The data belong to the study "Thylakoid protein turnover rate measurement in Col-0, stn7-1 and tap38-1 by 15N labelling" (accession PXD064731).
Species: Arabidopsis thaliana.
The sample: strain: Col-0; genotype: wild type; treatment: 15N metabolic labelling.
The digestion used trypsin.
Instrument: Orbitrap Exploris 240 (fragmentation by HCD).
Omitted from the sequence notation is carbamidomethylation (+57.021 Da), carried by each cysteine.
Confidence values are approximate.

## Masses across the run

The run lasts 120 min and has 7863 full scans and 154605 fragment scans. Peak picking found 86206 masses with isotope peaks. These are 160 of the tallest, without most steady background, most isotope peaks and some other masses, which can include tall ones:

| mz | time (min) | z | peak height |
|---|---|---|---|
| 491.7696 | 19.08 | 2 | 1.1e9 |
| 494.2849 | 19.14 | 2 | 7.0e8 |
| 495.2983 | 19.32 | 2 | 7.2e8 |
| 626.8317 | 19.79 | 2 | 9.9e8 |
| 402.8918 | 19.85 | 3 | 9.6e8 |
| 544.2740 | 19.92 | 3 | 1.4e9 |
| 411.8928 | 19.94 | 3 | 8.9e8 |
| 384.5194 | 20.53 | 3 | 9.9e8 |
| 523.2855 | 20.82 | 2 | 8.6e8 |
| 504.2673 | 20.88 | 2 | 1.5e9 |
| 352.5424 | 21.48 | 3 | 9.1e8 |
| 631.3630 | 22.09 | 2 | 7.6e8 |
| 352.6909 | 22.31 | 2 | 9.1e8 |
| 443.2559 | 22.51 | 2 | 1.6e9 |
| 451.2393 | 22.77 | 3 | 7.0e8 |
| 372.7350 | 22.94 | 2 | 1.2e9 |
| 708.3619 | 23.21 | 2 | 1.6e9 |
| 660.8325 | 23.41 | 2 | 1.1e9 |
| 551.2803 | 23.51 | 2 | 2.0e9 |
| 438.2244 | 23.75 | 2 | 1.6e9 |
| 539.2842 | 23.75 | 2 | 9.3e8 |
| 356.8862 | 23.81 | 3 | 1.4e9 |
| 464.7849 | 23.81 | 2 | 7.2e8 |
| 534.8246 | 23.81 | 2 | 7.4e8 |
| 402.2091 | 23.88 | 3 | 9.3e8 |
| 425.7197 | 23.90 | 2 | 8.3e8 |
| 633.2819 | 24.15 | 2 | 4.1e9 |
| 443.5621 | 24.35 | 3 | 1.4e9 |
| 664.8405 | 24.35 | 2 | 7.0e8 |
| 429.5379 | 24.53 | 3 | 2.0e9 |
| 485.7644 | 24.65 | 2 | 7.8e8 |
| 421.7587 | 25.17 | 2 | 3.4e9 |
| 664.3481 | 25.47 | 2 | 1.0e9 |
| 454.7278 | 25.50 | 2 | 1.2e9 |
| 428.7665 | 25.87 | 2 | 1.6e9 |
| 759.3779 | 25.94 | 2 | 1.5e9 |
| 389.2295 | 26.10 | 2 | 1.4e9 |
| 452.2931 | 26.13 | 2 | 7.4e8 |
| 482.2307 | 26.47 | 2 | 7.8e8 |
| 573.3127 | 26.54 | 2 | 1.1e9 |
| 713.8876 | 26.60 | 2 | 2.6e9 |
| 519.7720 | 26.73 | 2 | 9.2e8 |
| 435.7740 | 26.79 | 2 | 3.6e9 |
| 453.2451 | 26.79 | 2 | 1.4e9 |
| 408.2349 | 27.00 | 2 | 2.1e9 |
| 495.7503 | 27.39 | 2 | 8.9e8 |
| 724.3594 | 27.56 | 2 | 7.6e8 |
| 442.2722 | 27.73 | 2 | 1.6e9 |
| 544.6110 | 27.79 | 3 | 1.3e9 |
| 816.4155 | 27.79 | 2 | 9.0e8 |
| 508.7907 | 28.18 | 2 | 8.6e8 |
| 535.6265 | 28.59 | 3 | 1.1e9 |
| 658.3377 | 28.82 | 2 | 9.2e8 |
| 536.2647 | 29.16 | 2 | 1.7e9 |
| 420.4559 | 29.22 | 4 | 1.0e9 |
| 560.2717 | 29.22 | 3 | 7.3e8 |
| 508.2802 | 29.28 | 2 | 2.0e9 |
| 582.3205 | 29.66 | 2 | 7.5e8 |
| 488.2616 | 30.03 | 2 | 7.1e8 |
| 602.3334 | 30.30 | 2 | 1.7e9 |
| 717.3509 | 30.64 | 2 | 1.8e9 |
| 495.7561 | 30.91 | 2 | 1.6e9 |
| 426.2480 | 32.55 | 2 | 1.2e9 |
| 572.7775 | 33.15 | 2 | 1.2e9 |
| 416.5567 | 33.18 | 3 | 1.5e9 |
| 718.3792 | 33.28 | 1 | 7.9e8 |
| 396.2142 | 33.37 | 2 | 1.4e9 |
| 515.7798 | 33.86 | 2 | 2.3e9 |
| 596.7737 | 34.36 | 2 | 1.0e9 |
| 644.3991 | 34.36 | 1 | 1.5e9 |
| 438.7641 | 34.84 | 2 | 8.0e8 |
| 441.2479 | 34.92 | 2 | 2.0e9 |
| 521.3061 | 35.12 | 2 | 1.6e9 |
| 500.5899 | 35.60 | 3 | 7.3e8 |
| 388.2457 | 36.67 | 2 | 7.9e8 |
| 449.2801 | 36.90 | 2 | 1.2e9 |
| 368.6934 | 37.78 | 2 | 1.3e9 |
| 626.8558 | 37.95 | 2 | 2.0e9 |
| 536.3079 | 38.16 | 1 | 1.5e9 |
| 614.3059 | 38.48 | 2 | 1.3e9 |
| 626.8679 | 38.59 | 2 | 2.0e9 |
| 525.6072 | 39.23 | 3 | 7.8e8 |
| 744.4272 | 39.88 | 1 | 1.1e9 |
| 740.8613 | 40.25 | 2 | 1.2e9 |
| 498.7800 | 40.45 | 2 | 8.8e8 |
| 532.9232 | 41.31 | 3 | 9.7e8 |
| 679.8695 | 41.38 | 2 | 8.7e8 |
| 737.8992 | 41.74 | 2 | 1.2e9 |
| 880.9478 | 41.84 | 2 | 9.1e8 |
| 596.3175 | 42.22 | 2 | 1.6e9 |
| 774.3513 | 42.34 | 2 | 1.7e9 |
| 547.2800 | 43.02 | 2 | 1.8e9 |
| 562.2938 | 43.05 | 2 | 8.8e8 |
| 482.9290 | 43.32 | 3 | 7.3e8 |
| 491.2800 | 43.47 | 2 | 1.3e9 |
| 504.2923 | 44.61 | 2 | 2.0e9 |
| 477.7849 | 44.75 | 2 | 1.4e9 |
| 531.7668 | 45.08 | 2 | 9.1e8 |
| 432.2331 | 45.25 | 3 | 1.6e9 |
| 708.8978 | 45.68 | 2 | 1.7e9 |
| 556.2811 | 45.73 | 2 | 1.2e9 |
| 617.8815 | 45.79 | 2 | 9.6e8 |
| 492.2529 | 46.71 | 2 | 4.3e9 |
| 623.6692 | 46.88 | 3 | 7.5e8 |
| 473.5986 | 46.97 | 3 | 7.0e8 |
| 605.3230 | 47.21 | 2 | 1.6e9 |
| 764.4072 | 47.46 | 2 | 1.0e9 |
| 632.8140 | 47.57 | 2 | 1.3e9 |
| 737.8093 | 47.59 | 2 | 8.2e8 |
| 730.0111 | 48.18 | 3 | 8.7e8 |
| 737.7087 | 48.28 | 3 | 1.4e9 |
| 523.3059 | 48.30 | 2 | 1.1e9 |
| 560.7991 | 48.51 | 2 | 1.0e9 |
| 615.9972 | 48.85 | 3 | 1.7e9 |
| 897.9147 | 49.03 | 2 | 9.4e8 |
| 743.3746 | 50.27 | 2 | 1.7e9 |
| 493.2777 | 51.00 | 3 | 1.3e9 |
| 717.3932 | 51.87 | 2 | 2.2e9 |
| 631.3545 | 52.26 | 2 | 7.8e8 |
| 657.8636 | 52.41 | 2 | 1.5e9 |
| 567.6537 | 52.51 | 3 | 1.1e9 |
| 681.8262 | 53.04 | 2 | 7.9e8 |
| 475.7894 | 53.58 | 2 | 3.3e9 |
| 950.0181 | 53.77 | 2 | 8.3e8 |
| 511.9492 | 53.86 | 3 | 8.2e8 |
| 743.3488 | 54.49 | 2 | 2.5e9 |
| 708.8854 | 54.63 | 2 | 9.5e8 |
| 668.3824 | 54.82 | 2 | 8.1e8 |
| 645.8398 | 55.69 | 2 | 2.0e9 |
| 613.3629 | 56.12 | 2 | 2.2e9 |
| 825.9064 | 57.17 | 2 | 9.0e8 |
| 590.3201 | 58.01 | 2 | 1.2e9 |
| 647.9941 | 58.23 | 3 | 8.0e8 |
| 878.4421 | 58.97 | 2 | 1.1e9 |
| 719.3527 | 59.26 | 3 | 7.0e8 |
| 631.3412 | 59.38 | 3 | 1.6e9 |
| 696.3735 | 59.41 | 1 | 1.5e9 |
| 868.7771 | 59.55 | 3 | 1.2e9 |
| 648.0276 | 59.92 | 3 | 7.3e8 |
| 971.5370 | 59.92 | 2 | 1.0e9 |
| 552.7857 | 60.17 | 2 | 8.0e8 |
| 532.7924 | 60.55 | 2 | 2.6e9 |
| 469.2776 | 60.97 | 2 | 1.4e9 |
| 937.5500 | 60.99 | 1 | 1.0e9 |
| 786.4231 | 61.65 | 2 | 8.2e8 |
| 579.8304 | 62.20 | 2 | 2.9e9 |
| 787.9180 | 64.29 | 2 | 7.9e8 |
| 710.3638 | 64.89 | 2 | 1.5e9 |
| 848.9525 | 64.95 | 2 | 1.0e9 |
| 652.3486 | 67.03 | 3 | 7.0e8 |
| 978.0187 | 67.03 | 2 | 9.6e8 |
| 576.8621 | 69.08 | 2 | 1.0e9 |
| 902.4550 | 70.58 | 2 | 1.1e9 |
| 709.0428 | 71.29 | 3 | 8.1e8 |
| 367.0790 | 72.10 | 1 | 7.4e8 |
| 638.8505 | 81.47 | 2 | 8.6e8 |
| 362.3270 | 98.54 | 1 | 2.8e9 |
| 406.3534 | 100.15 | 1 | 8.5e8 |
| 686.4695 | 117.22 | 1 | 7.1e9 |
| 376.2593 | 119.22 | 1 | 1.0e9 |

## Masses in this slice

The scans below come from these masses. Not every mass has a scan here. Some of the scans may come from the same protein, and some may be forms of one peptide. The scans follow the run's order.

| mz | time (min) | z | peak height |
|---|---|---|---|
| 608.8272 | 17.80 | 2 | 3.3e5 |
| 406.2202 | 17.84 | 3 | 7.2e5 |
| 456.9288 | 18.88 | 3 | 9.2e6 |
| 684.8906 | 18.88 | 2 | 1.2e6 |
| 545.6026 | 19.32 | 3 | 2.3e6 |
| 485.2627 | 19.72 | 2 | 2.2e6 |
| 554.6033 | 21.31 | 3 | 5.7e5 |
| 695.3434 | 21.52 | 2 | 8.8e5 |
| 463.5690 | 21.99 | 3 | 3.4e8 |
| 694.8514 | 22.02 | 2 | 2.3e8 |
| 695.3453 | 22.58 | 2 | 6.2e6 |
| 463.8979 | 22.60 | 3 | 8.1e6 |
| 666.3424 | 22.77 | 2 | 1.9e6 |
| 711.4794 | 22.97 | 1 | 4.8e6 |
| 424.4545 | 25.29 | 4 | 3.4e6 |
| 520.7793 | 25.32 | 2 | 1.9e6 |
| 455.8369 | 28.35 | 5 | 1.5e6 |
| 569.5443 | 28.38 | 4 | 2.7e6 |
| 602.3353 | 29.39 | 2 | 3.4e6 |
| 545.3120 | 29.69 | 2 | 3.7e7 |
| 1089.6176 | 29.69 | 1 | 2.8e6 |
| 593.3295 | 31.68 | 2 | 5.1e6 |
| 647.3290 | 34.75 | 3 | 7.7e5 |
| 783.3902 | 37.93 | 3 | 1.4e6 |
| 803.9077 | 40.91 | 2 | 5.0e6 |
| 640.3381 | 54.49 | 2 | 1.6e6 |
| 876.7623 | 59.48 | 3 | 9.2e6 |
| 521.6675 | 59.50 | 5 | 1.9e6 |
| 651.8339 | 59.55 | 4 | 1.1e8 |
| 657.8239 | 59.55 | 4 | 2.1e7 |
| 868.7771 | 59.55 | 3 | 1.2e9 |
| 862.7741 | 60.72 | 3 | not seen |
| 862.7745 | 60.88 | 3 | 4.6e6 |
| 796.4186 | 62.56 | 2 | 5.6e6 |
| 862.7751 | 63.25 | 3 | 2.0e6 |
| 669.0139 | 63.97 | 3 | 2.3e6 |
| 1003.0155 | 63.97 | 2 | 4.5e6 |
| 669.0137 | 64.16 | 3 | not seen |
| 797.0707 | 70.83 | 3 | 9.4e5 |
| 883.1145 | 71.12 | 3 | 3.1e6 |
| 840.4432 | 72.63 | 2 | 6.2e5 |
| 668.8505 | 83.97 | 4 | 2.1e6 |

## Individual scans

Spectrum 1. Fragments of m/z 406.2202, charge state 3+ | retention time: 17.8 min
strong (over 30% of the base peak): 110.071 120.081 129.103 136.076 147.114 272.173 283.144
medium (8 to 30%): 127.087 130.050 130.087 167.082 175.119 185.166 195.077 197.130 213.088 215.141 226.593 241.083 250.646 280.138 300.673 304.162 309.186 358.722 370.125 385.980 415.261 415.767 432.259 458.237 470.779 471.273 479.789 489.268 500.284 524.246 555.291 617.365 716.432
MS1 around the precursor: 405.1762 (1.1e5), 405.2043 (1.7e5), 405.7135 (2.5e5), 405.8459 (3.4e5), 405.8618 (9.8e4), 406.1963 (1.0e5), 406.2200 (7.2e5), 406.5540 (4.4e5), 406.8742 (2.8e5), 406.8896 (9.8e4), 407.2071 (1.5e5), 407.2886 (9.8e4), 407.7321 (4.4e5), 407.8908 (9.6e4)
Top hit: EEELVKENVK - firm, 99%
From: Oxygen-evolving enhancer protein 1-1, chloroplastic (PSBO1, P23321)
Identified fragments:
129.103 y1-H2O
130.087 y1-NH3
147.114 y1
241.083 b2-H2O
300.673 y5-NH3²⁺
309.186 y5²⁺
358.722 y6²⁺
370.125 b3-H2O
415.261 y7²⁺
470.779 y8-H2O²⁺
471.273 y8-NH3²⁺
479.789 y8²⁺
489.268 y4
617.365 y5
716.432 y6

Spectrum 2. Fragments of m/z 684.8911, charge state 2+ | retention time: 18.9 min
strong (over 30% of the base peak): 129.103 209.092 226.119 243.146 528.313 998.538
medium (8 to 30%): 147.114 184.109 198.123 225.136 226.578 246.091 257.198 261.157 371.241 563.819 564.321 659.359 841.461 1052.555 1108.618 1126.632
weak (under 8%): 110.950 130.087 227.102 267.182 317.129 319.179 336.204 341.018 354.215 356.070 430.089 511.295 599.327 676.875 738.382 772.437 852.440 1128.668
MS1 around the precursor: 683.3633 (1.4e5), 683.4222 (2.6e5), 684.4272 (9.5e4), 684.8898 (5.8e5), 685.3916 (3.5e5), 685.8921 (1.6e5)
Top hit: NKKPEIMPGLNK - firm, 99%
From: B12D protein (AXX17_At3g42170, A0A178V7L9)
Identified fragments:
129.103 y1-H2O
130.087 y1-NH3
147.114 y1
209.092 internal PE-H2O
225.136 b2-H2O
226.119 b2-NH3
227.102 internal PE
243.146 b2
257.198 internal KK
261.157 y2
354.215 b3-NH3
371.241 b3
511.295 y5-NH3
528.313 y5
563.819 y10²⁺
659.359 y6
772.437 y7
841.461 b7
998.538 y9
1108.618 b10
1126.632 y10

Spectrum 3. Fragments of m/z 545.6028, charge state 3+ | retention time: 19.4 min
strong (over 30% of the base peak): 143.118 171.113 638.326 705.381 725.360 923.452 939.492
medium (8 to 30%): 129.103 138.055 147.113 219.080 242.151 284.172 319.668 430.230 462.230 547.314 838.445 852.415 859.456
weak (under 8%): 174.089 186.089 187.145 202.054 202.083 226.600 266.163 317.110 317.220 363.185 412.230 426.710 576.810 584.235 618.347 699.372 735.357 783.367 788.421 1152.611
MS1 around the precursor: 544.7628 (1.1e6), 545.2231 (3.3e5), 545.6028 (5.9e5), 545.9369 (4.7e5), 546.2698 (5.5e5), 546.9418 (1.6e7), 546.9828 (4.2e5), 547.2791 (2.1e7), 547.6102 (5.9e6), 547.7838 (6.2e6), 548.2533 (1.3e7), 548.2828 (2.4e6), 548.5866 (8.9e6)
Top hit: not identified

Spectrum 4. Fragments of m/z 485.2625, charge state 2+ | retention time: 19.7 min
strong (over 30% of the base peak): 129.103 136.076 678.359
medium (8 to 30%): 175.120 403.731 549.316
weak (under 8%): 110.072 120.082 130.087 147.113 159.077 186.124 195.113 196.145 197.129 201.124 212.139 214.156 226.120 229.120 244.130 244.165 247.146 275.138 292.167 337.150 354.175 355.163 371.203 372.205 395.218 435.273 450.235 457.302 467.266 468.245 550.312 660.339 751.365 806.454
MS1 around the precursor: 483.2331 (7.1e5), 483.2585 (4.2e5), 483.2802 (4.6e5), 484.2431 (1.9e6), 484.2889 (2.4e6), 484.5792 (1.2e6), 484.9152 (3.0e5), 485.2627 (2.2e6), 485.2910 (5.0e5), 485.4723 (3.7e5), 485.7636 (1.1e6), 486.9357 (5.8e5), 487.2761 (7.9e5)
Top hit: YKENFLR - firm, 99%
From: B12D protein (AXX17_At3g42170, A0A178V7L9)
Identified fragments:
120.082 immonium F
136.076 immonium Y
175.120 y1
275.138 b2-NH3
292.167 b2
395.218 y6-NH3²⁺
403.731 y6²⁺
435.273 y3
549.316 y4
678.359 y5
806.454 y6

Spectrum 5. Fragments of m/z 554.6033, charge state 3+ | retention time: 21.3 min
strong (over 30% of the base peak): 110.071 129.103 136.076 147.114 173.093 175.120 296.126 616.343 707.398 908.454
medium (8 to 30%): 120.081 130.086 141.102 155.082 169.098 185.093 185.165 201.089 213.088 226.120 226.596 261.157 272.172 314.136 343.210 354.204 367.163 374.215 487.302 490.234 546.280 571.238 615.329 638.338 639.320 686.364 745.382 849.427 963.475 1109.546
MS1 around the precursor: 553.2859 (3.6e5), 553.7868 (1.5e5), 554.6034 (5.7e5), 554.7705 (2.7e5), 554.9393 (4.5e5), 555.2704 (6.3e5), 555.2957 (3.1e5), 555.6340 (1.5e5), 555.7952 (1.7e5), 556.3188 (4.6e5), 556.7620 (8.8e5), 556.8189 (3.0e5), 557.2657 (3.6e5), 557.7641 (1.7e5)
Top hit: DPTAPAGETDPNLHAR - good, 90%
From: Rhomboid-like protein 15 (RBL15, Q8LB17)
Identified fragments:
110.071 immonium H
175.120 y1
185.093 a2
213.088 b2
226.120 internal PAG
296.126 b3-H2O
314.136 b3
354.204 y6²⁺
367.163 b4-H2O
571.238 internal PAGETD
639.320 y12²⁺
707.398 y6
1109.546 y10

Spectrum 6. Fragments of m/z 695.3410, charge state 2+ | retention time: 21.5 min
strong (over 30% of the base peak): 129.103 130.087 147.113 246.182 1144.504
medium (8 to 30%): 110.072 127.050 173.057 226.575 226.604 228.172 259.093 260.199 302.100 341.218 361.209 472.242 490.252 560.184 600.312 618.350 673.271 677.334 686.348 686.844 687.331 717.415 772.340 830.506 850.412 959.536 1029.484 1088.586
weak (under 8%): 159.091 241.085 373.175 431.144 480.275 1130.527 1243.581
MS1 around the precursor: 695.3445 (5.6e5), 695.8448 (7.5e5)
Top hit: GDEEELVKEN(deam)VK - firm, 99%
From: Oxygen-evolving enhancer protein 1-1, chloroplastic (PSBO1, P23321)
Identified fragments:
129.103 y1-H2O
130.087 y1-NH3
147.113 y1
173.057 b2
228.172 y2-H2O
241.085 internal EE-H2O
246.182 y2
259.093 internal EE
302.100 b3
361.209 y3
373.175 internal KEN(deam)
431.144 b4
472.242 y4-H2O
480.275 y8²⁺
490.252 y4
560.184 b5
600.312 y10-H2O²⁺
618.350 y5
673.271 b6
686.348 precursor-H2O²⁺
717.415 y6
772.340 b7
830.506 y7
959.536 y8
1029.484 b9
1088.586 y9
1144.504 b10
1243.581 b11

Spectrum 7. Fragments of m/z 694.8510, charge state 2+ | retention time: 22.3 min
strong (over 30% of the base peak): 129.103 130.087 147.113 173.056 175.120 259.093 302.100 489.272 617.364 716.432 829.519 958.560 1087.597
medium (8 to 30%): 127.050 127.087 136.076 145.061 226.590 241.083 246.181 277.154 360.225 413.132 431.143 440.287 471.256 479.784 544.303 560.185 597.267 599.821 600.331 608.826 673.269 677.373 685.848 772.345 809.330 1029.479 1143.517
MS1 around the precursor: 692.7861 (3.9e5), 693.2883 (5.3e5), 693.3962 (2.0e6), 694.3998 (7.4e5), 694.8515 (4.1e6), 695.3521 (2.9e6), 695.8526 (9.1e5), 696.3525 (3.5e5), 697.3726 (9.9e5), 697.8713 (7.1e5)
Against scan 6, the neutral mass is about 0.98 Da lighter. Recurring here: scan 6's b3, b4, b5, b6, b7, b9, y1 and y2. Moved by the same mass: that scan's b10 to 1143.517, y3 to 360.225, y4 to 489.272, y5 to 617.364, y6 to 716.432.
Top hit: GDEEELVKENVK - firm, 99%
From: Oxygen-evolving enhancer protein 1-1, chloroplastic (PSBO1, P23321)
Identified fragments:
129.103 y1-H2O
130.087 y1-NH3
145.061 a2
147.113 y1
173.056 b2
241.083 internal EE-H2O
246.181 y2
259.093 internal EE
302.100 b3
360.225 y3
413.132 b4-H2O
431.143 b4
471.256 y4-H2O
479.784 y8²⁺
489.272 y4
544.303 y9²⁺
560.185 b5
599.821 y10-H2O²⁺
600.331 y5-NH3
608.826 y10²⁺
617.364 y5
673.269 b6
685.848 precursor-H2O²⁺
716.432 y6
772.345 b7
829.519 y7
958.560 y8
1029.479 b9
1087.597 y9
1143.517 b10

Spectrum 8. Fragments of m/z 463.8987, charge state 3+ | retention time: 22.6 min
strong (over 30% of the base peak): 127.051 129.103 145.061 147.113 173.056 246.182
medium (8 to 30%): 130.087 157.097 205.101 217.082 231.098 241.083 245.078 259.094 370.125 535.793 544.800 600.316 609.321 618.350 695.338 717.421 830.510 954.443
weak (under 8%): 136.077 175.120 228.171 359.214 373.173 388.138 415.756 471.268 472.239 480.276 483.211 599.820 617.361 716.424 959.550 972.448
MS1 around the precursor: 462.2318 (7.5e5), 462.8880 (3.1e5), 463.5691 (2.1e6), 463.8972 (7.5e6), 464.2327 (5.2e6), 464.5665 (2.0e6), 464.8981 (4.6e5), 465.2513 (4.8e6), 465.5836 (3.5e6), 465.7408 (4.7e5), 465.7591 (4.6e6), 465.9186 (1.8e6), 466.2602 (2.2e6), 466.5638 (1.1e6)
Same neutral mass as scan 6, in a different charge state. Shared peaks include scan 6's b2, y1, y2, y5, y6, y7, y8 and y8²⁺.
Top hit: GDEEELVKEN(deam)VK - firm, 99%
From: Oxygen-evolving enhancer protein 1-1, chloroplastic (PSBO1, P23321)
Identified fragments:
129.103 y1-H2O
130.087 y1-NH3
145.061 a2
147.113 y1
173.056 b2
217.082 internal DE-CO
228.171 y2-H2O
231.098 internal EE-CO
241.083 internal EE-H2O
245.078 internal DE
246.182 y2
259.094 internal EE
359.214 y6²⁺
370.125 internal EEE-H2O
373.173 internal KEN(deam)
388.138 internal EEE
415.756 y7²⁺
471.268 y8-H2O²⁺
472.239 y4-H2O
480.276 y8²⁺
535.793 y9-H2O²⁺
544.800 y9²⁺
600.316 y10-H2O²⁺
609.321 y10²⁺
618.350 y5
717.421 y6
830.510 y7
959.550 y8

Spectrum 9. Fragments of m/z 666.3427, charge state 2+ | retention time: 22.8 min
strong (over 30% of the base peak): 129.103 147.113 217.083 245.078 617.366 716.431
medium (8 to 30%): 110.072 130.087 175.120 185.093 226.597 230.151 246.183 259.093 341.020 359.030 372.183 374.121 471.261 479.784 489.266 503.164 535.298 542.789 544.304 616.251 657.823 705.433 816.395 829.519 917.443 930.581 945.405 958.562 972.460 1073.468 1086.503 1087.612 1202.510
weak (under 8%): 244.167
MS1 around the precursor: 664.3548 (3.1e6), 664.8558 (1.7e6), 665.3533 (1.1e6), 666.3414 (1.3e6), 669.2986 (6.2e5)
Compared with scan 7, this peptide measures about 57.02 Da lighter. Recurring here: that scan's y4, y5, y6, y7, y8, y8²⁺, y9 and y9²⁺. Moved by the same mass: scan 7's b3 to 245.078 (b2 here), b4 to 374.121 (b3 here), b5 to 503.164 (b4 here), b6 to 616.251 (b5 here), b9 to 972.460 (b8 here).
Top hit: DEEELVKENVK - firm, 99%
From: Oxygen-evolving enhancer protein 1-1, chloroplastic (PSBO1, P23321)
Identified fragments:
129.103 y1-H2O
130.087 y1-NH3
147.113 y1
217.083 a2
245.078 b2
246.183 y2
259.093 internal EE
374.121 b3
471.261 y4-H2O
479.784 y8²⁺
489.266 y4
503.164 b4
535.298 y9-H2O²⁺
544.304 y9²⁺
616.251 b5
617.366 y5
657.823 precursor-NH3²⁺
716.431 y6
829.519 y7
958.562 y8
972.460 b8
1086.503 b9
1087.612 y9

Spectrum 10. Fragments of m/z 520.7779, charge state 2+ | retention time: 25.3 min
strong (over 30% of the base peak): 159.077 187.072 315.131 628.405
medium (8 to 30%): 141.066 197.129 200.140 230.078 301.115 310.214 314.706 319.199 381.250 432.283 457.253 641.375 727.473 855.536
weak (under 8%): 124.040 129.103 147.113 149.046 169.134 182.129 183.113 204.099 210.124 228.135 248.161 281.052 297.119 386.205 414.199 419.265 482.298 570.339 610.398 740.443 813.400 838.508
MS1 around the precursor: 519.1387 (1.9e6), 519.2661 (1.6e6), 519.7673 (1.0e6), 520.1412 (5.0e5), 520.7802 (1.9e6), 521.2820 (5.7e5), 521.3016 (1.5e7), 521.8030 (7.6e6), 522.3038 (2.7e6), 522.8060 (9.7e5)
Top hit: DNAVALPAGGR - good, 85%
From: Oxygen-evolving enhancer protein 1-1, chloroplastic (PSBO1, P23321) (or a close relative)
Identified fragments:
230.078 b2
301.115 b3
457.253 y5
570.339 y6
641.375 y7
740.443 y8

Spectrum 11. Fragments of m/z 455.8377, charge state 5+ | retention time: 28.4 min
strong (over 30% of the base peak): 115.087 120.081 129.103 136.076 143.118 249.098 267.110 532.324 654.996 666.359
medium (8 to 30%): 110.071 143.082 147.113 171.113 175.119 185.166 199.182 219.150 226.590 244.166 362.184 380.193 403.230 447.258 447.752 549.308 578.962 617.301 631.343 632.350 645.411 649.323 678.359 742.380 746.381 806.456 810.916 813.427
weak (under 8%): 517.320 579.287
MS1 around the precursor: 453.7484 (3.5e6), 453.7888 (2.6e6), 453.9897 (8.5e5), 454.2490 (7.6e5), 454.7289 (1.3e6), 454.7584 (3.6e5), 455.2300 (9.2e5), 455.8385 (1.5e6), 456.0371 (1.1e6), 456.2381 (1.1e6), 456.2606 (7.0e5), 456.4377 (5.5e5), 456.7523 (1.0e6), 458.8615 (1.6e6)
Against scan 4, the neutral mass is about 1305.64 Da heavier. Recurring here: scan 4's y1, y5 and y6.
Top hit: AAGILDNHAEGEKYKENFLR - firm, 99%
From: B12D protein (AXX17_At3g42170, A0A178V7L9)
Identified fragments:
110.071 immonium H
115.087 a2
120.081 immonium F
136.076 immonium Y
143.082 b2
143.118 internal GI-CO
171.113 internal GI
175.119 y1
549.308 internal EKYK
578.962 y14³⁺
617.301 y15³⁺
654.996 y16³⁺
678.359 y5
742.380 y12²⁺
806.456 y6
810.916 y13²⁺

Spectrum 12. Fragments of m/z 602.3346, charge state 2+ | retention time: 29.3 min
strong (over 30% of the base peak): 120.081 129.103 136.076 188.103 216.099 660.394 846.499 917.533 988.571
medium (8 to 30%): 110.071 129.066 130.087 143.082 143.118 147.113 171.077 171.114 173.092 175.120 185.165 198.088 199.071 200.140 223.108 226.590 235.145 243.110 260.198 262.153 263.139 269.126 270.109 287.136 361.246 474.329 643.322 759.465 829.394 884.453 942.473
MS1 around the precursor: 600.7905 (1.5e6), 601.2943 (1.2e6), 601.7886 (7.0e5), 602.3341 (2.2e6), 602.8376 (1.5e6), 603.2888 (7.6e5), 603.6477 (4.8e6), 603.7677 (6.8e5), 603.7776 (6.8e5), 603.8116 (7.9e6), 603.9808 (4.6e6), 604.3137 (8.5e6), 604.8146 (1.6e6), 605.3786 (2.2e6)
Top hit: NTAASVGEITLK - firm, 99%
From: Oxygen-evolving enhancer protein 1-1, chloroplastic (PSBO1, P23321) (or a close relative)
Identified fragments:
129.103 y1-H2O
130.087 y1-NH3
143.082 internal AA
147.113 y1
173.092 internal TA
188.103 a2
198.088 b2-H2O
199.071 b2-NH3
216.099 b2
260.198 y2
269.126 b3-H2O
270.109 b3-NH3
287.136 b3
361.246 y3
474.329 y4
660.394 y6
759.465 y7
846.499 y8
917.533 y9
988.571 y10

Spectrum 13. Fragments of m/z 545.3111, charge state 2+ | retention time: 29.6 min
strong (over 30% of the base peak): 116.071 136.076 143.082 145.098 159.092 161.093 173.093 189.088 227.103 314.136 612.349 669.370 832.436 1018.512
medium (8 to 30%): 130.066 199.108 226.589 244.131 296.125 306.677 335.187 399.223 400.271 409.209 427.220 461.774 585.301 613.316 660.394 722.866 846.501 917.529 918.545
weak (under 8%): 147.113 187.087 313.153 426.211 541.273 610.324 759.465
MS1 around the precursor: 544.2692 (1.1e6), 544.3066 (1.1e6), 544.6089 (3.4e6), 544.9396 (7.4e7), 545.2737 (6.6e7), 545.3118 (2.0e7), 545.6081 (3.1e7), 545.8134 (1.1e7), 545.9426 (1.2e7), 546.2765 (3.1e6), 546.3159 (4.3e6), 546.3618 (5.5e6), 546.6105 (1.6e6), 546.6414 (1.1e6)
Compared with scan 12, this peptide measures about 114.05 Da lighter. Recurring here: scan 12's y1, y6, y7, y8 and y9. Moved by the same mass: that scan's b3 to 173.093 (b2 here).
Top hit: TAASVGEITLK - good, 85%
From: Oxygen-evolving enhancer protein 1-1, chloroplastic (PSBO1, P23321) (or a close relative)
Identified fragments:
145.098 a2
147.113 y1
173.093 b2
244.131 b3
313.153 b4-H2O
660.394 y6
759.465 y7
846.501 y8
917.529 y9

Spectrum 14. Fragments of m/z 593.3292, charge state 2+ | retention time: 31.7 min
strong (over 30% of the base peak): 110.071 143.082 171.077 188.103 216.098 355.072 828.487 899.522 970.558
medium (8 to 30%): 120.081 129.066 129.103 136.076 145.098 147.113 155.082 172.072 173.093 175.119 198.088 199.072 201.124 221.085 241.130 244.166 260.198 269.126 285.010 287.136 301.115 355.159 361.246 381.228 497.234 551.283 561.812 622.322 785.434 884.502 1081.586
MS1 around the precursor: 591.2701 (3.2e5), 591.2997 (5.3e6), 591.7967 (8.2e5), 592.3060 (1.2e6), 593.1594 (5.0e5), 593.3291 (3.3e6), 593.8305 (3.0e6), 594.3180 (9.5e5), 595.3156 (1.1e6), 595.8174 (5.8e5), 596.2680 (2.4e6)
Top hit: NTAAS(-h2o)VGEITLK - tentative, 45%; NTAASVGE(-h2o)ITLK - tentative, 40%
Localization is not certain.
From: Oxygen-evolving enhancer protein 1-1, chloroplastic (PSBO1, P23321) (or a close relative)
Identified fragments (first sequence):
129.103 y1-H2O
143.082 internal AA
145.098 internal TA-CO
147.113 y1
155.082 internal TA-H2O
173.093 internal TA
188.103 a2
198.088 b2-H2O
199.072 b2-NH3
216.098 b2
260.198 y2
269.126 b3-H2O
287.136 b3
361.246 y3
828.487 y8
899.522 y9
970.558 y10

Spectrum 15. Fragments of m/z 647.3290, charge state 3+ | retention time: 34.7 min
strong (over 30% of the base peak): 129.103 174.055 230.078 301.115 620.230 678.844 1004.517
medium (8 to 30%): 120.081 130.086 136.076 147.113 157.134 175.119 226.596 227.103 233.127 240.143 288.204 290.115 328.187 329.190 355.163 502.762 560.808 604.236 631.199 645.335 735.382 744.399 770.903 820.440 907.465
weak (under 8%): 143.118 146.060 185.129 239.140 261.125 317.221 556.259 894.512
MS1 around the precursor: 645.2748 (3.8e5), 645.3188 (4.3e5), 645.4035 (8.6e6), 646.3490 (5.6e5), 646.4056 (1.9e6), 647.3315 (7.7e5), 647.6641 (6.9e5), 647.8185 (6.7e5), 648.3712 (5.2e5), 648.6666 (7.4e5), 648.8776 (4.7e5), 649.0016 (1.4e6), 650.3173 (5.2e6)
Top hit: DNAVALPAGGRGDEEELVK - good, 90%
From: Oxygen-evolving enhancer protein 1-1, chloroplastic (PSBO1, P23321)
Identified fragments:
129.103 y1-H2O
130.086 y1-NH3
147.113 y1
230.078 b2
301.115 b3
678.844 y13²⁺
735.382 y14²⁺
770.903 y15²⁺
820.440 y16²⁺

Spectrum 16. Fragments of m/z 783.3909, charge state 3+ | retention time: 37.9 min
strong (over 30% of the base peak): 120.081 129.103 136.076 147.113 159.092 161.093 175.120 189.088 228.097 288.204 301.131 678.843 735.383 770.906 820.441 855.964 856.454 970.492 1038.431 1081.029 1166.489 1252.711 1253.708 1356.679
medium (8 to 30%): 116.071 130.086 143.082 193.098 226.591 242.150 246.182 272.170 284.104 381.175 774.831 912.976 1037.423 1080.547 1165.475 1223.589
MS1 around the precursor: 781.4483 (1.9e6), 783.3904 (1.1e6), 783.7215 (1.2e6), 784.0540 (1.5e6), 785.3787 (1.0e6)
Relative to scan 15, the neutral mass is about 408.19 Da heavier. Recurring here: scan 15's y1, y13²⁺, y14²⁺, y15²⁺ and y16²⁺.
Top hit: STGYDNAVALPAGGRGDEEELVK - good, 90%
From: Oxygen-evolving enhancer protein 1-1, chloroplastic (PSBO1, P23321)
Identified fragments:
129.103 y1-H2O
130.086 y1-NH3
136.076 immonium Y
147.113 y1
161.093 a2
189.088 b2
228.097 b3-H2O
242.150 internal AVA
246.182 y2
678.843 y13²⁺
735.383 y14²⁺
770.906 y15²⁺
820.441 y16²⁺
855.964 y17²⁺
912.976 y18²⁺
970.492 y19²⁺
1080.547 y21²⁺
1356.679 y13

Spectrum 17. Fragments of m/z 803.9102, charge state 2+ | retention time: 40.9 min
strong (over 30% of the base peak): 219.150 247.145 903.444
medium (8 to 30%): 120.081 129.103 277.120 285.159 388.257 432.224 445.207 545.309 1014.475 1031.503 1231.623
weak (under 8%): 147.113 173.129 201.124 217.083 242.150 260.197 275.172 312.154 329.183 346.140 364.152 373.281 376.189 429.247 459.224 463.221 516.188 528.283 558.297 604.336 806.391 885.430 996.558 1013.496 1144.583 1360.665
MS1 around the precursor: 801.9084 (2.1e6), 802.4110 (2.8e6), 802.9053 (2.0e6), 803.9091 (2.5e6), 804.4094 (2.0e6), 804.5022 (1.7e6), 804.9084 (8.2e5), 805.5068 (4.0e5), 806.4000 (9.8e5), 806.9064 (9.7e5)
Top hit: VFESLQPSDTDLGAK - firm, 99%
From: Oxygen-evolving enhancer protein 1-1, chloroplastic (PSBO1, P23321) (or a close relative)
Identified fragments:
120.081 immonium F
129.103 y1-H2O
147.113 y1
201.124 y2-NH3
217.083 internal ES
219.150 a2
242.150 internal LQ
247.145 b2
275.172 y3
277.120 internal FE
329.183 internal SLQ
346.140 internal FES-H2O
364.152 internal FES
376.189 b3
388.257 y4
445.207 b4-H2O
463.221 b4
558.297 b5-H2O
604.336 y6
806.391 y8
885.430 y9-H2O
903.444 y9
1013.496 y10-H2O
1014.475 y10-NH3
1031.503 y10
1144.583 y11
1231.623 y12
1360.665 y13

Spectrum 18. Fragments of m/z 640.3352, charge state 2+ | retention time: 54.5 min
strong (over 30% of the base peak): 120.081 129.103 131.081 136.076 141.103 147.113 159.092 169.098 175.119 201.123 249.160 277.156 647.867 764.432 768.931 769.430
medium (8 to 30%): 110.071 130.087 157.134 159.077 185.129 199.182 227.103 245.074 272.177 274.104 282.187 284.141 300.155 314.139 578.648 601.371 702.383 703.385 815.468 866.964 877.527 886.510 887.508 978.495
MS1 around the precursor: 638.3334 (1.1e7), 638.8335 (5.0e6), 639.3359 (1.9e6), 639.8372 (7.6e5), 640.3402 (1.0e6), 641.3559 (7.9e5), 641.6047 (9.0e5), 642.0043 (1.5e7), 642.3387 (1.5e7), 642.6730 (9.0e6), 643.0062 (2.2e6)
Top hit: SADEIYDLVVR - firm, 99%
From: Protein KINASE OF THE OUTER CHLOROPLAST MEMBRANE 1 (KOC1, Q8RWX4)
Identified fragments:
131.081 a2
136.076 immonium Y
159.077 b2
175.119 y1
274.104 b3
601.371 y5
764.432 y6

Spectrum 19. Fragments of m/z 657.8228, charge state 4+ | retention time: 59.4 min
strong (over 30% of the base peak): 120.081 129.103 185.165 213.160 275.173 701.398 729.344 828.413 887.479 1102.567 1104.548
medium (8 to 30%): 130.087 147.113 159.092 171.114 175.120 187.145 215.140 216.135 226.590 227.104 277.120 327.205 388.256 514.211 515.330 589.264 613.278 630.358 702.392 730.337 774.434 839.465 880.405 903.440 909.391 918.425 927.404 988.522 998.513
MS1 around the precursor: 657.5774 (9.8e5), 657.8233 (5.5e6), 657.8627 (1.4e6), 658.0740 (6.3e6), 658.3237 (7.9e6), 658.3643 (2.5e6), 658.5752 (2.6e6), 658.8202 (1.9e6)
Top hit: SKPETGEVIGVFESLQPSDTDLGAK with an aluminium ion in place of three protons (+23.958 Da); the site is not settled - tentative, 40%
From: Oxygen-evolving enhancer protein 1-1, chloroplastic (PSBO1, P23321) (or a close relative), if the peptide is right
Identified fragments:
120.081 immonium F
129.103 y1-H2O
130.087 y1-NH3
147.113 y1
216.135 b2
275.173 y3
388.256 y4
729.344 b7
828.413 b8
909.391 y9-H2O
927.404 y9
998.513 b10

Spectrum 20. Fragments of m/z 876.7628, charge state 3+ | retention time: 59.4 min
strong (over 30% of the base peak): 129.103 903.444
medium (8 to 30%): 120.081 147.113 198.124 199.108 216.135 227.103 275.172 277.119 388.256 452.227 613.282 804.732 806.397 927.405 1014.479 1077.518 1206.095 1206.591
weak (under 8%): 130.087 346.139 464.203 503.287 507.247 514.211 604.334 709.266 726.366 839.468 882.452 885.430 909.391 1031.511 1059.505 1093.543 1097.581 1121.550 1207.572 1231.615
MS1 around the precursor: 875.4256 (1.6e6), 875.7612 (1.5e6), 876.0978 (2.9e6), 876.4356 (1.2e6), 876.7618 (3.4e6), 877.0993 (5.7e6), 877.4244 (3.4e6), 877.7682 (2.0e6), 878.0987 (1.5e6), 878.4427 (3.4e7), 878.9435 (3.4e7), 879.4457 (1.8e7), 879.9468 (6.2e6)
Top hit: SKPETGEVIGVFESLQPSDTDLGAK with an aluminium ion in place of three protons (+23.958 Da); the site is not settled - tentative, 40%
From: Oxygen-evolving enhancer protein 1-1, chloroplastic (PSBO1, P23321) (or a close relative), if the peptide is right
Identified fragments:
120.081 immonium F
129.103 y1-H2O
130.087 y1-NH3
147.113 y1
198.124 b2-H2O
199.108 b2-NH3
216.135 b2
275.172 y3
277.119 internal FE
388.256 y4
452.227 y9²⁺
503.287 y5
507.247 y10-H2O²⁺
604.334 y6
806.397 y8
885.430 y9-H2O
903.444 y9
1014.479 y10-NH3
1031.511 y10
1121.550 b11
1231.615 y12

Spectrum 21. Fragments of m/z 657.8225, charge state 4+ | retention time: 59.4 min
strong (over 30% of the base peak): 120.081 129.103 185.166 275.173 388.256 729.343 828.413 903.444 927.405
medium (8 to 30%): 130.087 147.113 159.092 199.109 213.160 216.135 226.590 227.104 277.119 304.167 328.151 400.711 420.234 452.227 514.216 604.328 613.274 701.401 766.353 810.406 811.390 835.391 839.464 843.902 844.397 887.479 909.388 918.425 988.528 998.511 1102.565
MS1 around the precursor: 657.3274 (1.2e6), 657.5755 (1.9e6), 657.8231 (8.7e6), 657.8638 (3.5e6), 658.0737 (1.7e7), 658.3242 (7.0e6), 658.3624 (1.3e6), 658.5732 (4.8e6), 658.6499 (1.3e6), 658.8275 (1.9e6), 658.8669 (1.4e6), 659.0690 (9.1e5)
Top hit: SKPETGEVIGVFESLQPSDTDLGAK, carrying an aluminium ion in place of three protons (+23.958 Da) at an undetermined site - tentative, 40%
From: Oxygen-evolving enhancer protein 1-1, chloroplastic (PSBO1, P23321) (or a close relative), if the peptide is right
Identified fragments:
120.081 immonium F
129.103 y1-H2O
130.087 y1-NH3
147.113 y1
185.166 internal VI-CO
199.109 b2-NH3
213.160 internal VI
216.135 b2
227.104 internal PE
275.173 y3
304.167 internal GVF
328.151 internal PET
388.256 y4
452.227 y9²⁺
514.216 internal PETGE
604.328 y6
729.343 b7
766.353 y14²⁺
810.406 b8-H2O
811.390 b8-NH3
828.413 b8
835.391 y16-H2O²⁺
844.397 y16²⁺
903.444 y9
998.511 b10

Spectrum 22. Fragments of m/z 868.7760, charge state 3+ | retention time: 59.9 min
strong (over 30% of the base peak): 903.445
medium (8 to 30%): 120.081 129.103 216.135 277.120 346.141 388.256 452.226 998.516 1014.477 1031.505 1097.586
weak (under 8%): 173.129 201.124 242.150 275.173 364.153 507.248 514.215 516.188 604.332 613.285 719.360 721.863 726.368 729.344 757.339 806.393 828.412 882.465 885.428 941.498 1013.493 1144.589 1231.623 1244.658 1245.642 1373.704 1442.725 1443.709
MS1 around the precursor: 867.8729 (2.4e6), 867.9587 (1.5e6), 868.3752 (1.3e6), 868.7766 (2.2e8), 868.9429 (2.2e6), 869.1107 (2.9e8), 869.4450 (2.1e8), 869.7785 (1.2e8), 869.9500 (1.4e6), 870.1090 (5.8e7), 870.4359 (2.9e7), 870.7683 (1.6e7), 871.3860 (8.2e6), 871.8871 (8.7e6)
Relative to scan 17, this peptide measures about 997.50 Da heavier. Shared peaks include scan 17's y3, y4, y6, y8, y9, y10, y11 and y12. Shifted by that mass: that scan's b2 to 1244.658 (b12 here), b3 to 1373.704 (b13 here).
Top hit: SKPETGEVIGVFESLQPSDTDLGAK - firm, 99%
From: Oxygen-evolving enhancer protein 1-1, chloroplastic (PSBO1, P23321) (or a close relative)
Identified fragments:
120.081 immonium F
129.103 y1-H2O
201.124 y2-NH3
216.135 b2
242.150 internal LQ
275.173 y3
277.120 internal FE
346.141 internal FES-H2O
364.153 internal FES
388.256 y4
452.226 y9²⁺
507.248 y10-H2O²⁺
514.215 internal PETGE
604.332 y6
613.285 internal PETGEV
719.360 y7
721.863 b14-H2O²⁺
729.344 b7
806.393 y8
828.412 b8
885.428 y9-H2O
903.445 y9
941.498 b9
998.516 b10
1013.493 y10-H2O
1014.477 y10-NH3
1031.505 y10
1097.586 b11
1144.589 y11
1231.623 y12
1244.658 b12
1373.704 b13
1442.725 b14-H2O
1443.709 b14-NH3

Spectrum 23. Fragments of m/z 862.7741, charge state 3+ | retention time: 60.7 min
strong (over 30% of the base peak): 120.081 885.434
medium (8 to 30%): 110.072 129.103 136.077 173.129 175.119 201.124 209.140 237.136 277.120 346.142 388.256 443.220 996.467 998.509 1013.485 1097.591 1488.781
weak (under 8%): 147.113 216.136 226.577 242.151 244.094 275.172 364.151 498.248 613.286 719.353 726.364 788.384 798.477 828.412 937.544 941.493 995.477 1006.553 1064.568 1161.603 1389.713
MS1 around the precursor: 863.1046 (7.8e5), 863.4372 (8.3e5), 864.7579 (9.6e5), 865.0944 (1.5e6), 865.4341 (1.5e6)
Top hit: SKPETGEVIGVFESLQPS(-h2o)DTDLGAK - speculative, 15%; SKPETGEVIGVFESLQPSD(-h2o)TDLGAK - speculative, 10%; SKPETGEVIGVFESLQPSDTD(-h2o)LGAK - speculative, 10%
Localization is not certain.
From: Oxygen-evolving enhancer protein 1-1, chloroplastic (PSBO1, P23321) (or a close relative), if the peptide is right
Identified fragments (first sequence):
120.081 immonium F
129.103 y1-H2O
147.113 y1
201.124 y2-NH3
216.136 b2
242.151 internal LQ
275.172 y3
277.120 internal FE
346.142 internal FES-H2O
364.151 internal FES
388.256 y4
443.220 y9²⁺
498.248 y10-H2O²⁺
613.286 internal PETGEV
719.353 y7
788.384 y8
828.412 b8
885.434 y9
941.493 b9
995.477 y10-H2O
996.467 y10-NH3
998.509 b10
1013.485 y10
1097.591 b11

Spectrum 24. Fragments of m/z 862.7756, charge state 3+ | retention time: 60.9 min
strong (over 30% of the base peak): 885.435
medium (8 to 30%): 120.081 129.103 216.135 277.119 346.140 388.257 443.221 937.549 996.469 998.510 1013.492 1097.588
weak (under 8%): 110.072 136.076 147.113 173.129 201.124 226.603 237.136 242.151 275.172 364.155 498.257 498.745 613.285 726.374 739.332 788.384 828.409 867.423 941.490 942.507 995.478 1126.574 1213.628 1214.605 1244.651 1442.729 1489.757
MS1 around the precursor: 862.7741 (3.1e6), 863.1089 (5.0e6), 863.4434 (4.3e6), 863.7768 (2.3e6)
Top hit: SKPETGEVIGVFESLQPSD(-h2o)TDLGAK - speculative, 35%; SKPETGEVIGVFESLQPSDTD(-h2o)LGAK - speculative, 35%; SKPETGEVIGVFESLQPS(-h2o)DTDLGAK - speculative, 10%; SKPETGEVIGVFESLQPSDT(-h2o)DLGAK - speculative, 5%
Localization is not certain.
From: Oxygen-evolving enhancer protein 1-1, chloroplastic (PSBO1, P23321) (or a close relative)
Identified fragments (first sequence):
120.081 immonium F
129.103 y1-H2O
147.113 y1
201.124 y2-NH3
216.135 b2
242.151 internal LQ
275.172 y3
277.119 internal FE
388.257 y4
443.221 y9²⁺
613.285 internal PETGEV
788.384 y8
828.409 b8
867.423 y9-H2O
885.435 y9
941.490 b9
995.478 y10-H2O
996.469 y10-NH3
998.510 b10
1013.492 y10
1097.588 b11
1126.574 y11
1244.651 b12
1442.729 b14-H2O

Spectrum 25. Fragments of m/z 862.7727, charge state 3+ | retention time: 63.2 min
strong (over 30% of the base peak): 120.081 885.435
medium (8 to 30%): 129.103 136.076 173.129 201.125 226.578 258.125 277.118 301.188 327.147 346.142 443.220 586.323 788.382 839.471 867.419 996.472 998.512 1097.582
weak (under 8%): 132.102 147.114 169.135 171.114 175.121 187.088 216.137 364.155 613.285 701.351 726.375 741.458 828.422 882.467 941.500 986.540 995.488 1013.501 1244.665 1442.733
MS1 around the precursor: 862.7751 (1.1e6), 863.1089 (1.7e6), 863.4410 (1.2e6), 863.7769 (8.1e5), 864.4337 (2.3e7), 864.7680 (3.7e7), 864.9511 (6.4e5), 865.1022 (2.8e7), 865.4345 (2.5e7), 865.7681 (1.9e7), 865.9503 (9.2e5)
Against scan 22, this peptide measures about 18.01 Da lighter. The peaks in common include scan 22's b2, b8, b9, b10, b11 and b12. Shifted by that mass, divided by the ion's charge: that scan's y6 to 586.323, y7 to 701.351, y8 to 788.382, y9 to 885.435, y9²⁺ to 443.220.
Top hit: SKPETGEVIGVFESLQPSDTD(-h2o)LGAK - fair, 65%; SKPETGEVIGVFESLQPSDT(-h2o)DLGAK - speculative, 10%; SKPETGEVIGVFESLQPSD(-h2o)TDLGAK - speculative, 5%
Localization is not certain.
From: Oxygen-evolving enhancer protein 1-1, chloroplastic (PSBO1, P23321) (or a close relative)
Identified fragments (first sequence):
120.081 immonium F
129.103 y1-H2O
147.114 y1
171.114 internal IG
201.125 y2-NH3
216.137 b2
277.118 internal FE
346.142 internal FES-H2O
364.155 internal FES
443.220 y9²⁺
586.323 y6
613.285 internal PETGEV
701.351 y7
788.382 y8
828.422 b8
867.419 y9-H2O
885.435 y9
941.500 b9
995.488 y10-H2O
996.472 y10-NH3
998.512 b10
1013.501 y10
1097.582 b11
1244.665 b12
1442.733 b14-H2O

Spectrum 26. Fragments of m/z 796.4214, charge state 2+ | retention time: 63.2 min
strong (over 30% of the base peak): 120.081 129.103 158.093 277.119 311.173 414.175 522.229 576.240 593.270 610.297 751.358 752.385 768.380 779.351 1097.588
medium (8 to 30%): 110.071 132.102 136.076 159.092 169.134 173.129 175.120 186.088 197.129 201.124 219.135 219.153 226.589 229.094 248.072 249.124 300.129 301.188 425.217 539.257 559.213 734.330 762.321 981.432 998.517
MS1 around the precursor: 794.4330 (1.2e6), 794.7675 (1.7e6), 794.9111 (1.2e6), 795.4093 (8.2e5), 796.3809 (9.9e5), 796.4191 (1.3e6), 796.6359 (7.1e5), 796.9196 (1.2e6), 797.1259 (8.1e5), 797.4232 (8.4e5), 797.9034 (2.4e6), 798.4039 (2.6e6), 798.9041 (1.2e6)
Top hit: SKPETGEVIGVFESL - fair, 75%
From: Oxygen-evolving enhancer protein 1-1, chloroplastic (PSBO1, P23321) (or a close relative), if the peptide is right
Identified fragments:
120.081 immonium F
132.102 y1
201.124 y2-H2O
219.135 y2
998.517 b10
1097.588 b11

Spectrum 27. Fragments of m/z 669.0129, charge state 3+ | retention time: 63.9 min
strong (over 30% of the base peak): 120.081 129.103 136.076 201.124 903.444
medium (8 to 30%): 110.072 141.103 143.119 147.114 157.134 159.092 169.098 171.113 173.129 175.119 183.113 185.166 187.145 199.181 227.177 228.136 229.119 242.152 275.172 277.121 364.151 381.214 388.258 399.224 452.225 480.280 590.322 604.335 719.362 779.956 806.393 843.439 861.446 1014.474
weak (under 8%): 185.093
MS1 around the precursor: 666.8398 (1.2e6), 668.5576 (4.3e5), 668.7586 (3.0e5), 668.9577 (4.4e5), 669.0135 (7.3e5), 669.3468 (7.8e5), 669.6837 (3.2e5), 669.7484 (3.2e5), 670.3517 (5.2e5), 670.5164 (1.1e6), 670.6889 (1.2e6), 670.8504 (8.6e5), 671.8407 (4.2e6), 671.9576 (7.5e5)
Compared with scan 17, the neutral mass is about 398.21 Da heavier. Recurring here: that scan's y1, y3, y4, y6, y8 and y9. Shifted by that mass: that scan's b4 to 861.446 (b8 here).
Top hit: EVIGVFESLQPSDTDLGAK - firm, 99%
From: Oxygen-evolving enhancer protein 1-1, chloroplastic (PSBO1, P23321) (or a close relative)
Identified fragments:
120.081 immonium F
129.103 y1-H2O
143.119 internal IG-CO
147.114 y1
171.113 internal IG
185.093 internal PS
201.124 a2
229.119 b2
242.152 internal LQ
275.172 y3
277.121 internal FE
364.151 internal FES
381.214 b4-H2O
388.258 y4
399.224 b4
452.225 y9²⁺
480.280 b5-H2O
604.335 y6
719.362 y7
806.393 y8
843.439 b8-H2O
861.446 b8
903.444 y9
1014.474 y10-NH3

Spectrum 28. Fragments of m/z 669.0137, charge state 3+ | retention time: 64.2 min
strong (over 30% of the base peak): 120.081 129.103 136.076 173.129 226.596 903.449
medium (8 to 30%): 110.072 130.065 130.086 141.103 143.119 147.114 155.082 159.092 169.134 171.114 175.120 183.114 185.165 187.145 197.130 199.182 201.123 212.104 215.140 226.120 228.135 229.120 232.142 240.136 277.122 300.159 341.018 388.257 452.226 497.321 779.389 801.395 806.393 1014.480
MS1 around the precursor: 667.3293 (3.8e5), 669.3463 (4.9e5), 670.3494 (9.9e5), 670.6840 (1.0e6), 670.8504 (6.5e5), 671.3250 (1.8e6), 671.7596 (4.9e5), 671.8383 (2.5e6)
The same precursor as scan 27 and at about the same time. The peaks in common include scan 27's b2, y1, y4, y8, y9 and y9²⁺.
Top hit: EVIGVFESLQPSDTDLGAK - good, 90%
From: Oxygen-evolving enhancer protein 1-1, chloroplastic (PSBO1, P23321) (or a close relative)
Identified fragments:
120.081 immonium F
129.103 y1-H2O
130.086 y1-NH3
147.114 y1
201.123 a2
229.120 b2
388.257 y4
452.226 y9²⁺
806.393 y8
903.449 y9
1014.480 y10-NH3

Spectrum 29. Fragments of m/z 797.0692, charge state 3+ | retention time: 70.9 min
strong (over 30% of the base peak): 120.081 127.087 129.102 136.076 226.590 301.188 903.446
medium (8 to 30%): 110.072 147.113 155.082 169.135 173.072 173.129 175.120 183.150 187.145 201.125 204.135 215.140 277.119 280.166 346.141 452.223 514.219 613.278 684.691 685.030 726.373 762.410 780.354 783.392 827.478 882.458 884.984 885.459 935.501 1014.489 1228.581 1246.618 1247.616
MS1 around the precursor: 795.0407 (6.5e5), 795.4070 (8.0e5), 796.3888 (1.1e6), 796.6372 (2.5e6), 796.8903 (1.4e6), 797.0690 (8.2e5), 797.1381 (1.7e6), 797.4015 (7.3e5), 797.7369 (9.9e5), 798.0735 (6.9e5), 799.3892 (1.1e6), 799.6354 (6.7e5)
Relative to scan 22, the neutral mass is about 215.12 Da lighter. Shared peaks include that scan's y9 and y9²⁺. Moved by the same mass: that scan's b7 to 514.219 (b5 here), b8 to 613.278 (b6 here), b9 to 726.373 (b7 here), b10 to 783.392 (b8 here), b11 to 882.458 (b9 here).
Top hit: PETGEVIGVFESLQPSDTDLGAK - good, 90%
From: Oxygen-evolving enhancer protein 1-1, chloroplastic (PSBO1, P23321) (or a close relative)
Identified fragments:
120.081 immonium F
129.102 y1-H2O
147.113 y1
201.125 y2-NH3
452.223 y9²⁺
514.219 b5
613.278 b6
726.373 b7
783.392 b8
882.458 b9
903.446 y9
1014.489 y10-NH3

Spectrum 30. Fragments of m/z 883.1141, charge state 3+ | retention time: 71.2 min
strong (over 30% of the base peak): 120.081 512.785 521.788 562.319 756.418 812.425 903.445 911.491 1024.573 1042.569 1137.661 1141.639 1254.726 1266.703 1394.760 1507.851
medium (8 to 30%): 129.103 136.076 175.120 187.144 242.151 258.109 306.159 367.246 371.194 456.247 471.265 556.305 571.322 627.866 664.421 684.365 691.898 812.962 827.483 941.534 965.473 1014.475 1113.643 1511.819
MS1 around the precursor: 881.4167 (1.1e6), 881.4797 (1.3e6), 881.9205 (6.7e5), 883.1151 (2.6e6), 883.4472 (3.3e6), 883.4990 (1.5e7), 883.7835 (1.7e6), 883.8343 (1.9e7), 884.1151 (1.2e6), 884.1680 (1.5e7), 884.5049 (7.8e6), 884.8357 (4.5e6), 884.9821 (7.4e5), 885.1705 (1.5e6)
Top hit: (carb)-SKPETGEVIGVFESLQPSDTDLGAK - speculative, 25%
From: Oxygen-evolving enhancer protein 1-1, chloroplastic (PSBO1, P23321) (or a close relative), if the peptide is right
Identified fragments:
120.081 immonium F
129.103 y1-H2O
903.445 y9
1014.475 y10-NH3

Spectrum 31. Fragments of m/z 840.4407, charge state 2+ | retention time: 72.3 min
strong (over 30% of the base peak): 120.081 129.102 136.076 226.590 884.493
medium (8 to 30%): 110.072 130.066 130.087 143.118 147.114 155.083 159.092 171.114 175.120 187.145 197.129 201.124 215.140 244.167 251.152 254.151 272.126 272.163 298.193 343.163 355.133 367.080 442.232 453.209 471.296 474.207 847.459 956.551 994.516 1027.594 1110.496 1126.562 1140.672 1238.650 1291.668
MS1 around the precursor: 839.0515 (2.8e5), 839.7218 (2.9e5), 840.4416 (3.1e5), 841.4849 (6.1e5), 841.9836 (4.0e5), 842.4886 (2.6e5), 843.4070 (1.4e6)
Top hit: N(deam)GVAVIMFTSGSTGLPK - good, 90%
From: Long chain acyl-CoA synthetase 8 (LACS8, Q9SJD4)
Identified fragments:
120.081 immonium F
129.102 y1-H2O
130.087 y1-NH3
147.114 y1
244.167 y2
254.151 internal TGL-H2O
272.126 b3
272.163 internal TGL
343.163 b4
442.232 b5
847.459 y9
1238.650 y12

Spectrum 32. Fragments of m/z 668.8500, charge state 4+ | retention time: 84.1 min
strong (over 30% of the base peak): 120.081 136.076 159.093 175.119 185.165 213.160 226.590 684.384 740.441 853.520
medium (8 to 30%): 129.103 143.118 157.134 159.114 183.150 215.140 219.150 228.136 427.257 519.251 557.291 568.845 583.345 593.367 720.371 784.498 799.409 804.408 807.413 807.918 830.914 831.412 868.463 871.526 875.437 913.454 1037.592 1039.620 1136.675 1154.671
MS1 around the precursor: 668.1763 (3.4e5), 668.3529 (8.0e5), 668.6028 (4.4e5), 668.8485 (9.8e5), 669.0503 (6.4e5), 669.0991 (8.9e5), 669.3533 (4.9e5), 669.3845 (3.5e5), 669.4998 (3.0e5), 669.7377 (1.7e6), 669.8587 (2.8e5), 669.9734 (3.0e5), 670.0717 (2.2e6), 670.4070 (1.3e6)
Top hit: LNTEVLGVSVDSVFSHLAWVQTDR - good, 90%
From: 2-Cys peroxiredoxin BAS1, chloroplastic (BAS1, Q96291) (or a close relative)
Identified fragments:
120.081 immonium F
159.093 immonium W
175.119 y1
228.136 b2
519.251 y4
557.291 b5
804.408 y6
830.914 y14²⁺
831.412 y14²⁺+i
875.437 y7
Probably co-isolated: KITNLTLSPSVIFGYLLK, 3+, precursor 669.74. Ions: y5 593.367, b7 784.498, y7 853.520, b8 871.526, y9 1039.620, y10 1136.675, b11 1154.671

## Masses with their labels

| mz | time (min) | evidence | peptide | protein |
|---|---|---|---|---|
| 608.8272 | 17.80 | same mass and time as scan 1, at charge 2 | EEELVKENVK | PSBO1 |
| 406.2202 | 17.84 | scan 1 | EEELVKENVK | PSBO1 |
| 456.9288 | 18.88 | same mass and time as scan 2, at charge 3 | NKKPEIMPGLNK | B12D protein (A0A178V7L9) |
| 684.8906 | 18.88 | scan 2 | NKKPEIMPGLNK | B12D protein (A0A178V7L9) |
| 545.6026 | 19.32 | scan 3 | unknown | - |
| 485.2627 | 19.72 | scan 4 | YKENFLR | B12D protein (A0A178V7L9) |
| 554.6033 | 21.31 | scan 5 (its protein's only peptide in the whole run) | DPTAPAGETDPNLHAR | RBL15 (rests on one peptide) |
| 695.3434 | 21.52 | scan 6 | GDEEELVKEN(deam)VK | PSBO1 |
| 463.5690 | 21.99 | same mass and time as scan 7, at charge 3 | GDEEELVKENVK | PSBO1 |
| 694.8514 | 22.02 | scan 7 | GDEEELVKENVK | PSBO1 |
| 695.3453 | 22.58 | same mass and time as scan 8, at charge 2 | GDEEELVKEN(deam)VK | PSBO1 |
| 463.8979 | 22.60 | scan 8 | GDEEELVKEN(deam)VK | PSBO1 |
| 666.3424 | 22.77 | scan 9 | DEEELVKENVK | PSBO1 |
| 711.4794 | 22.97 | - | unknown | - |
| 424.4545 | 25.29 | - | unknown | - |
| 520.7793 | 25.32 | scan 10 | DNAVALPAGGR | PSBO1 (or a close relative) |
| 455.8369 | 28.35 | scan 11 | AAGILDNHAEGEKYKENFLR | B12D protein (A0A178V7L9) |
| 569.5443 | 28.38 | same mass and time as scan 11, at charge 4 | AAGILDNHAEGEKYKENFLR | B12D protein (A0A178V7L9) |
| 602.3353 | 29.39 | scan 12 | NTAASVGEITLK | PSBO1 (or a close relative) |
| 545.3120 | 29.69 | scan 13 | TAASVGEITLK | PSBO1 (or a close relative) |
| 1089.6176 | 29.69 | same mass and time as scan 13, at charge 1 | TAASVGEITLK | PSBO1 (or a close relative) |
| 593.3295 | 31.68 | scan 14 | NTAAS(-h2o)VGEITLK (site uncertain) | PSBO1 (or a close relative) |
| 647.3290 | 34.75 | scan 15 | DNAVALPAGGRGDEEELVK | PSBO1 |
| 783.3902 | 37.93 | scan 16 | STGYDNAVALPAGGRGDEEELVK | PSBO1 |
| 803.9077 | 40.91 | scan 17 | VFESLQPSDTDLGAK | PSBO1 (or a close relative) |
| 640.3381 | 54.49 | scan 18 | SADEIYDLVVR | KOC1 |
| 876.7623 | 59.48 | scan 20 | SKPETGEVIGVFESLQPSDTDLGAK + an aluminium ion in place of three protons (+23.958 Da) (site open) (only a guess) | PSBO1 (or a close relative), if the peptide is right |
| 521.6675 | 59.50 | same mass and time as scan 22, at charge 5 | SKPETGEVIGVFESLQPSDTDLGAK | PSBO1 (or a close relative) |
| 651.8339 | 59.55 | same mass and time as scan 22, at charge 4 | SKPETGEVIGVFESLQPSDTDLGAK | PSBO1 (or a close relative) |
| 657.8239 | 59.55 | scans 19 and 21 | SKPETGEVIGVFESLQPSDTDLGAK and an aluminium ion in place of three protons (+23.958 Da), position not fixed by the fragments (only a guess) | PSBO1 (or a close relative), if the peptide is right |
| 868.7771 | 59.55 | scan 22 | SKPETGEVIGVFESLQPSDTDLGAK | PSBO1 (or a close relative) |
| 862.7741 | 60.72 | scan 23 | SKPETGEVIGVFESLQPS(-h2o)DTDLGAK (only a guess) | PSBO1 (or a close relative), if the peptide is right |
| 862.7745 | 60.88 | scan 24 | SKPETGEVIGVFESLQPSD(-h2o)TDLGAK (site uncertain) | PSBO1 (or a close relative) |
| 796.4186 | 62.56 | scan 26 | SKPETGEVIGVFESL (uncertain) | PSBO1 (or a close relative), if the peptide is right |
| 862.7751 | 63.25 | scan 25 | SKPETGEVIGVFESLQPSDTD(-h2o)LGAK (site uncertain) | PSBO1 (or a close relative) |
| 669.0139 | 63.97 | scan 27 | EVIGVFESLQPSDTDLGAK | PSBO1 (or a close relative) |
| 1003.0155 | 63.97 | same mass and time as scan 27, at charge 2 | EVIGVFESLQPSDTDLGAK | PSBO1 (or a close relative) |
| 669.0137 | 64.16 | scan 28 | EVIGVFESLQPSDTDLGAK | PSBO1 (or a close relative) |
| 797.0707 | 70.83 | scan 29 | PETGEVIGVFESLQPSDTDLGAK | PSBO1 (or a close relative) |
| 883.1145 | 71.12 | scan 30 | (carb)-SKPETGEVIGVFESLQPSDTDLGAK (only a guess) | PSBO1 (or a close relative), if the peptide is right |
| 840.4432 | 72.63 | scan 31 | N(deam)GVAVIMFTSGSTGLPK | LACS8 |
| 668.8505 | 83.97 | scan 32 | LNTEVLGVSVDSVFSHLAWVQTDR | BAS1 (or a close relative) |

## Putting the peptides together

- Scans 1, 6, 7, 8, 9, 10, 12, 13, 14, 15, 16, 17, 22, 24, 25, 27, 28 and 29: 12 peptides of Oxygen-evolving enhancer protein 1-1, chloroplastic (PSBO1, P23321). These scans cover residues 250-288 and 292-316 of its 332 residues. 7 of the peptides could also come from a close relative. Scans 19, 20, 21, 23, 26 and 30 may belong here too.
- Scans 2, 4 and 11: 3 peptides of B12D protein (AXX17_At3g42170, A0A178V7L9). These scans cover residues 85-104 and 109-120 of its 127 residues.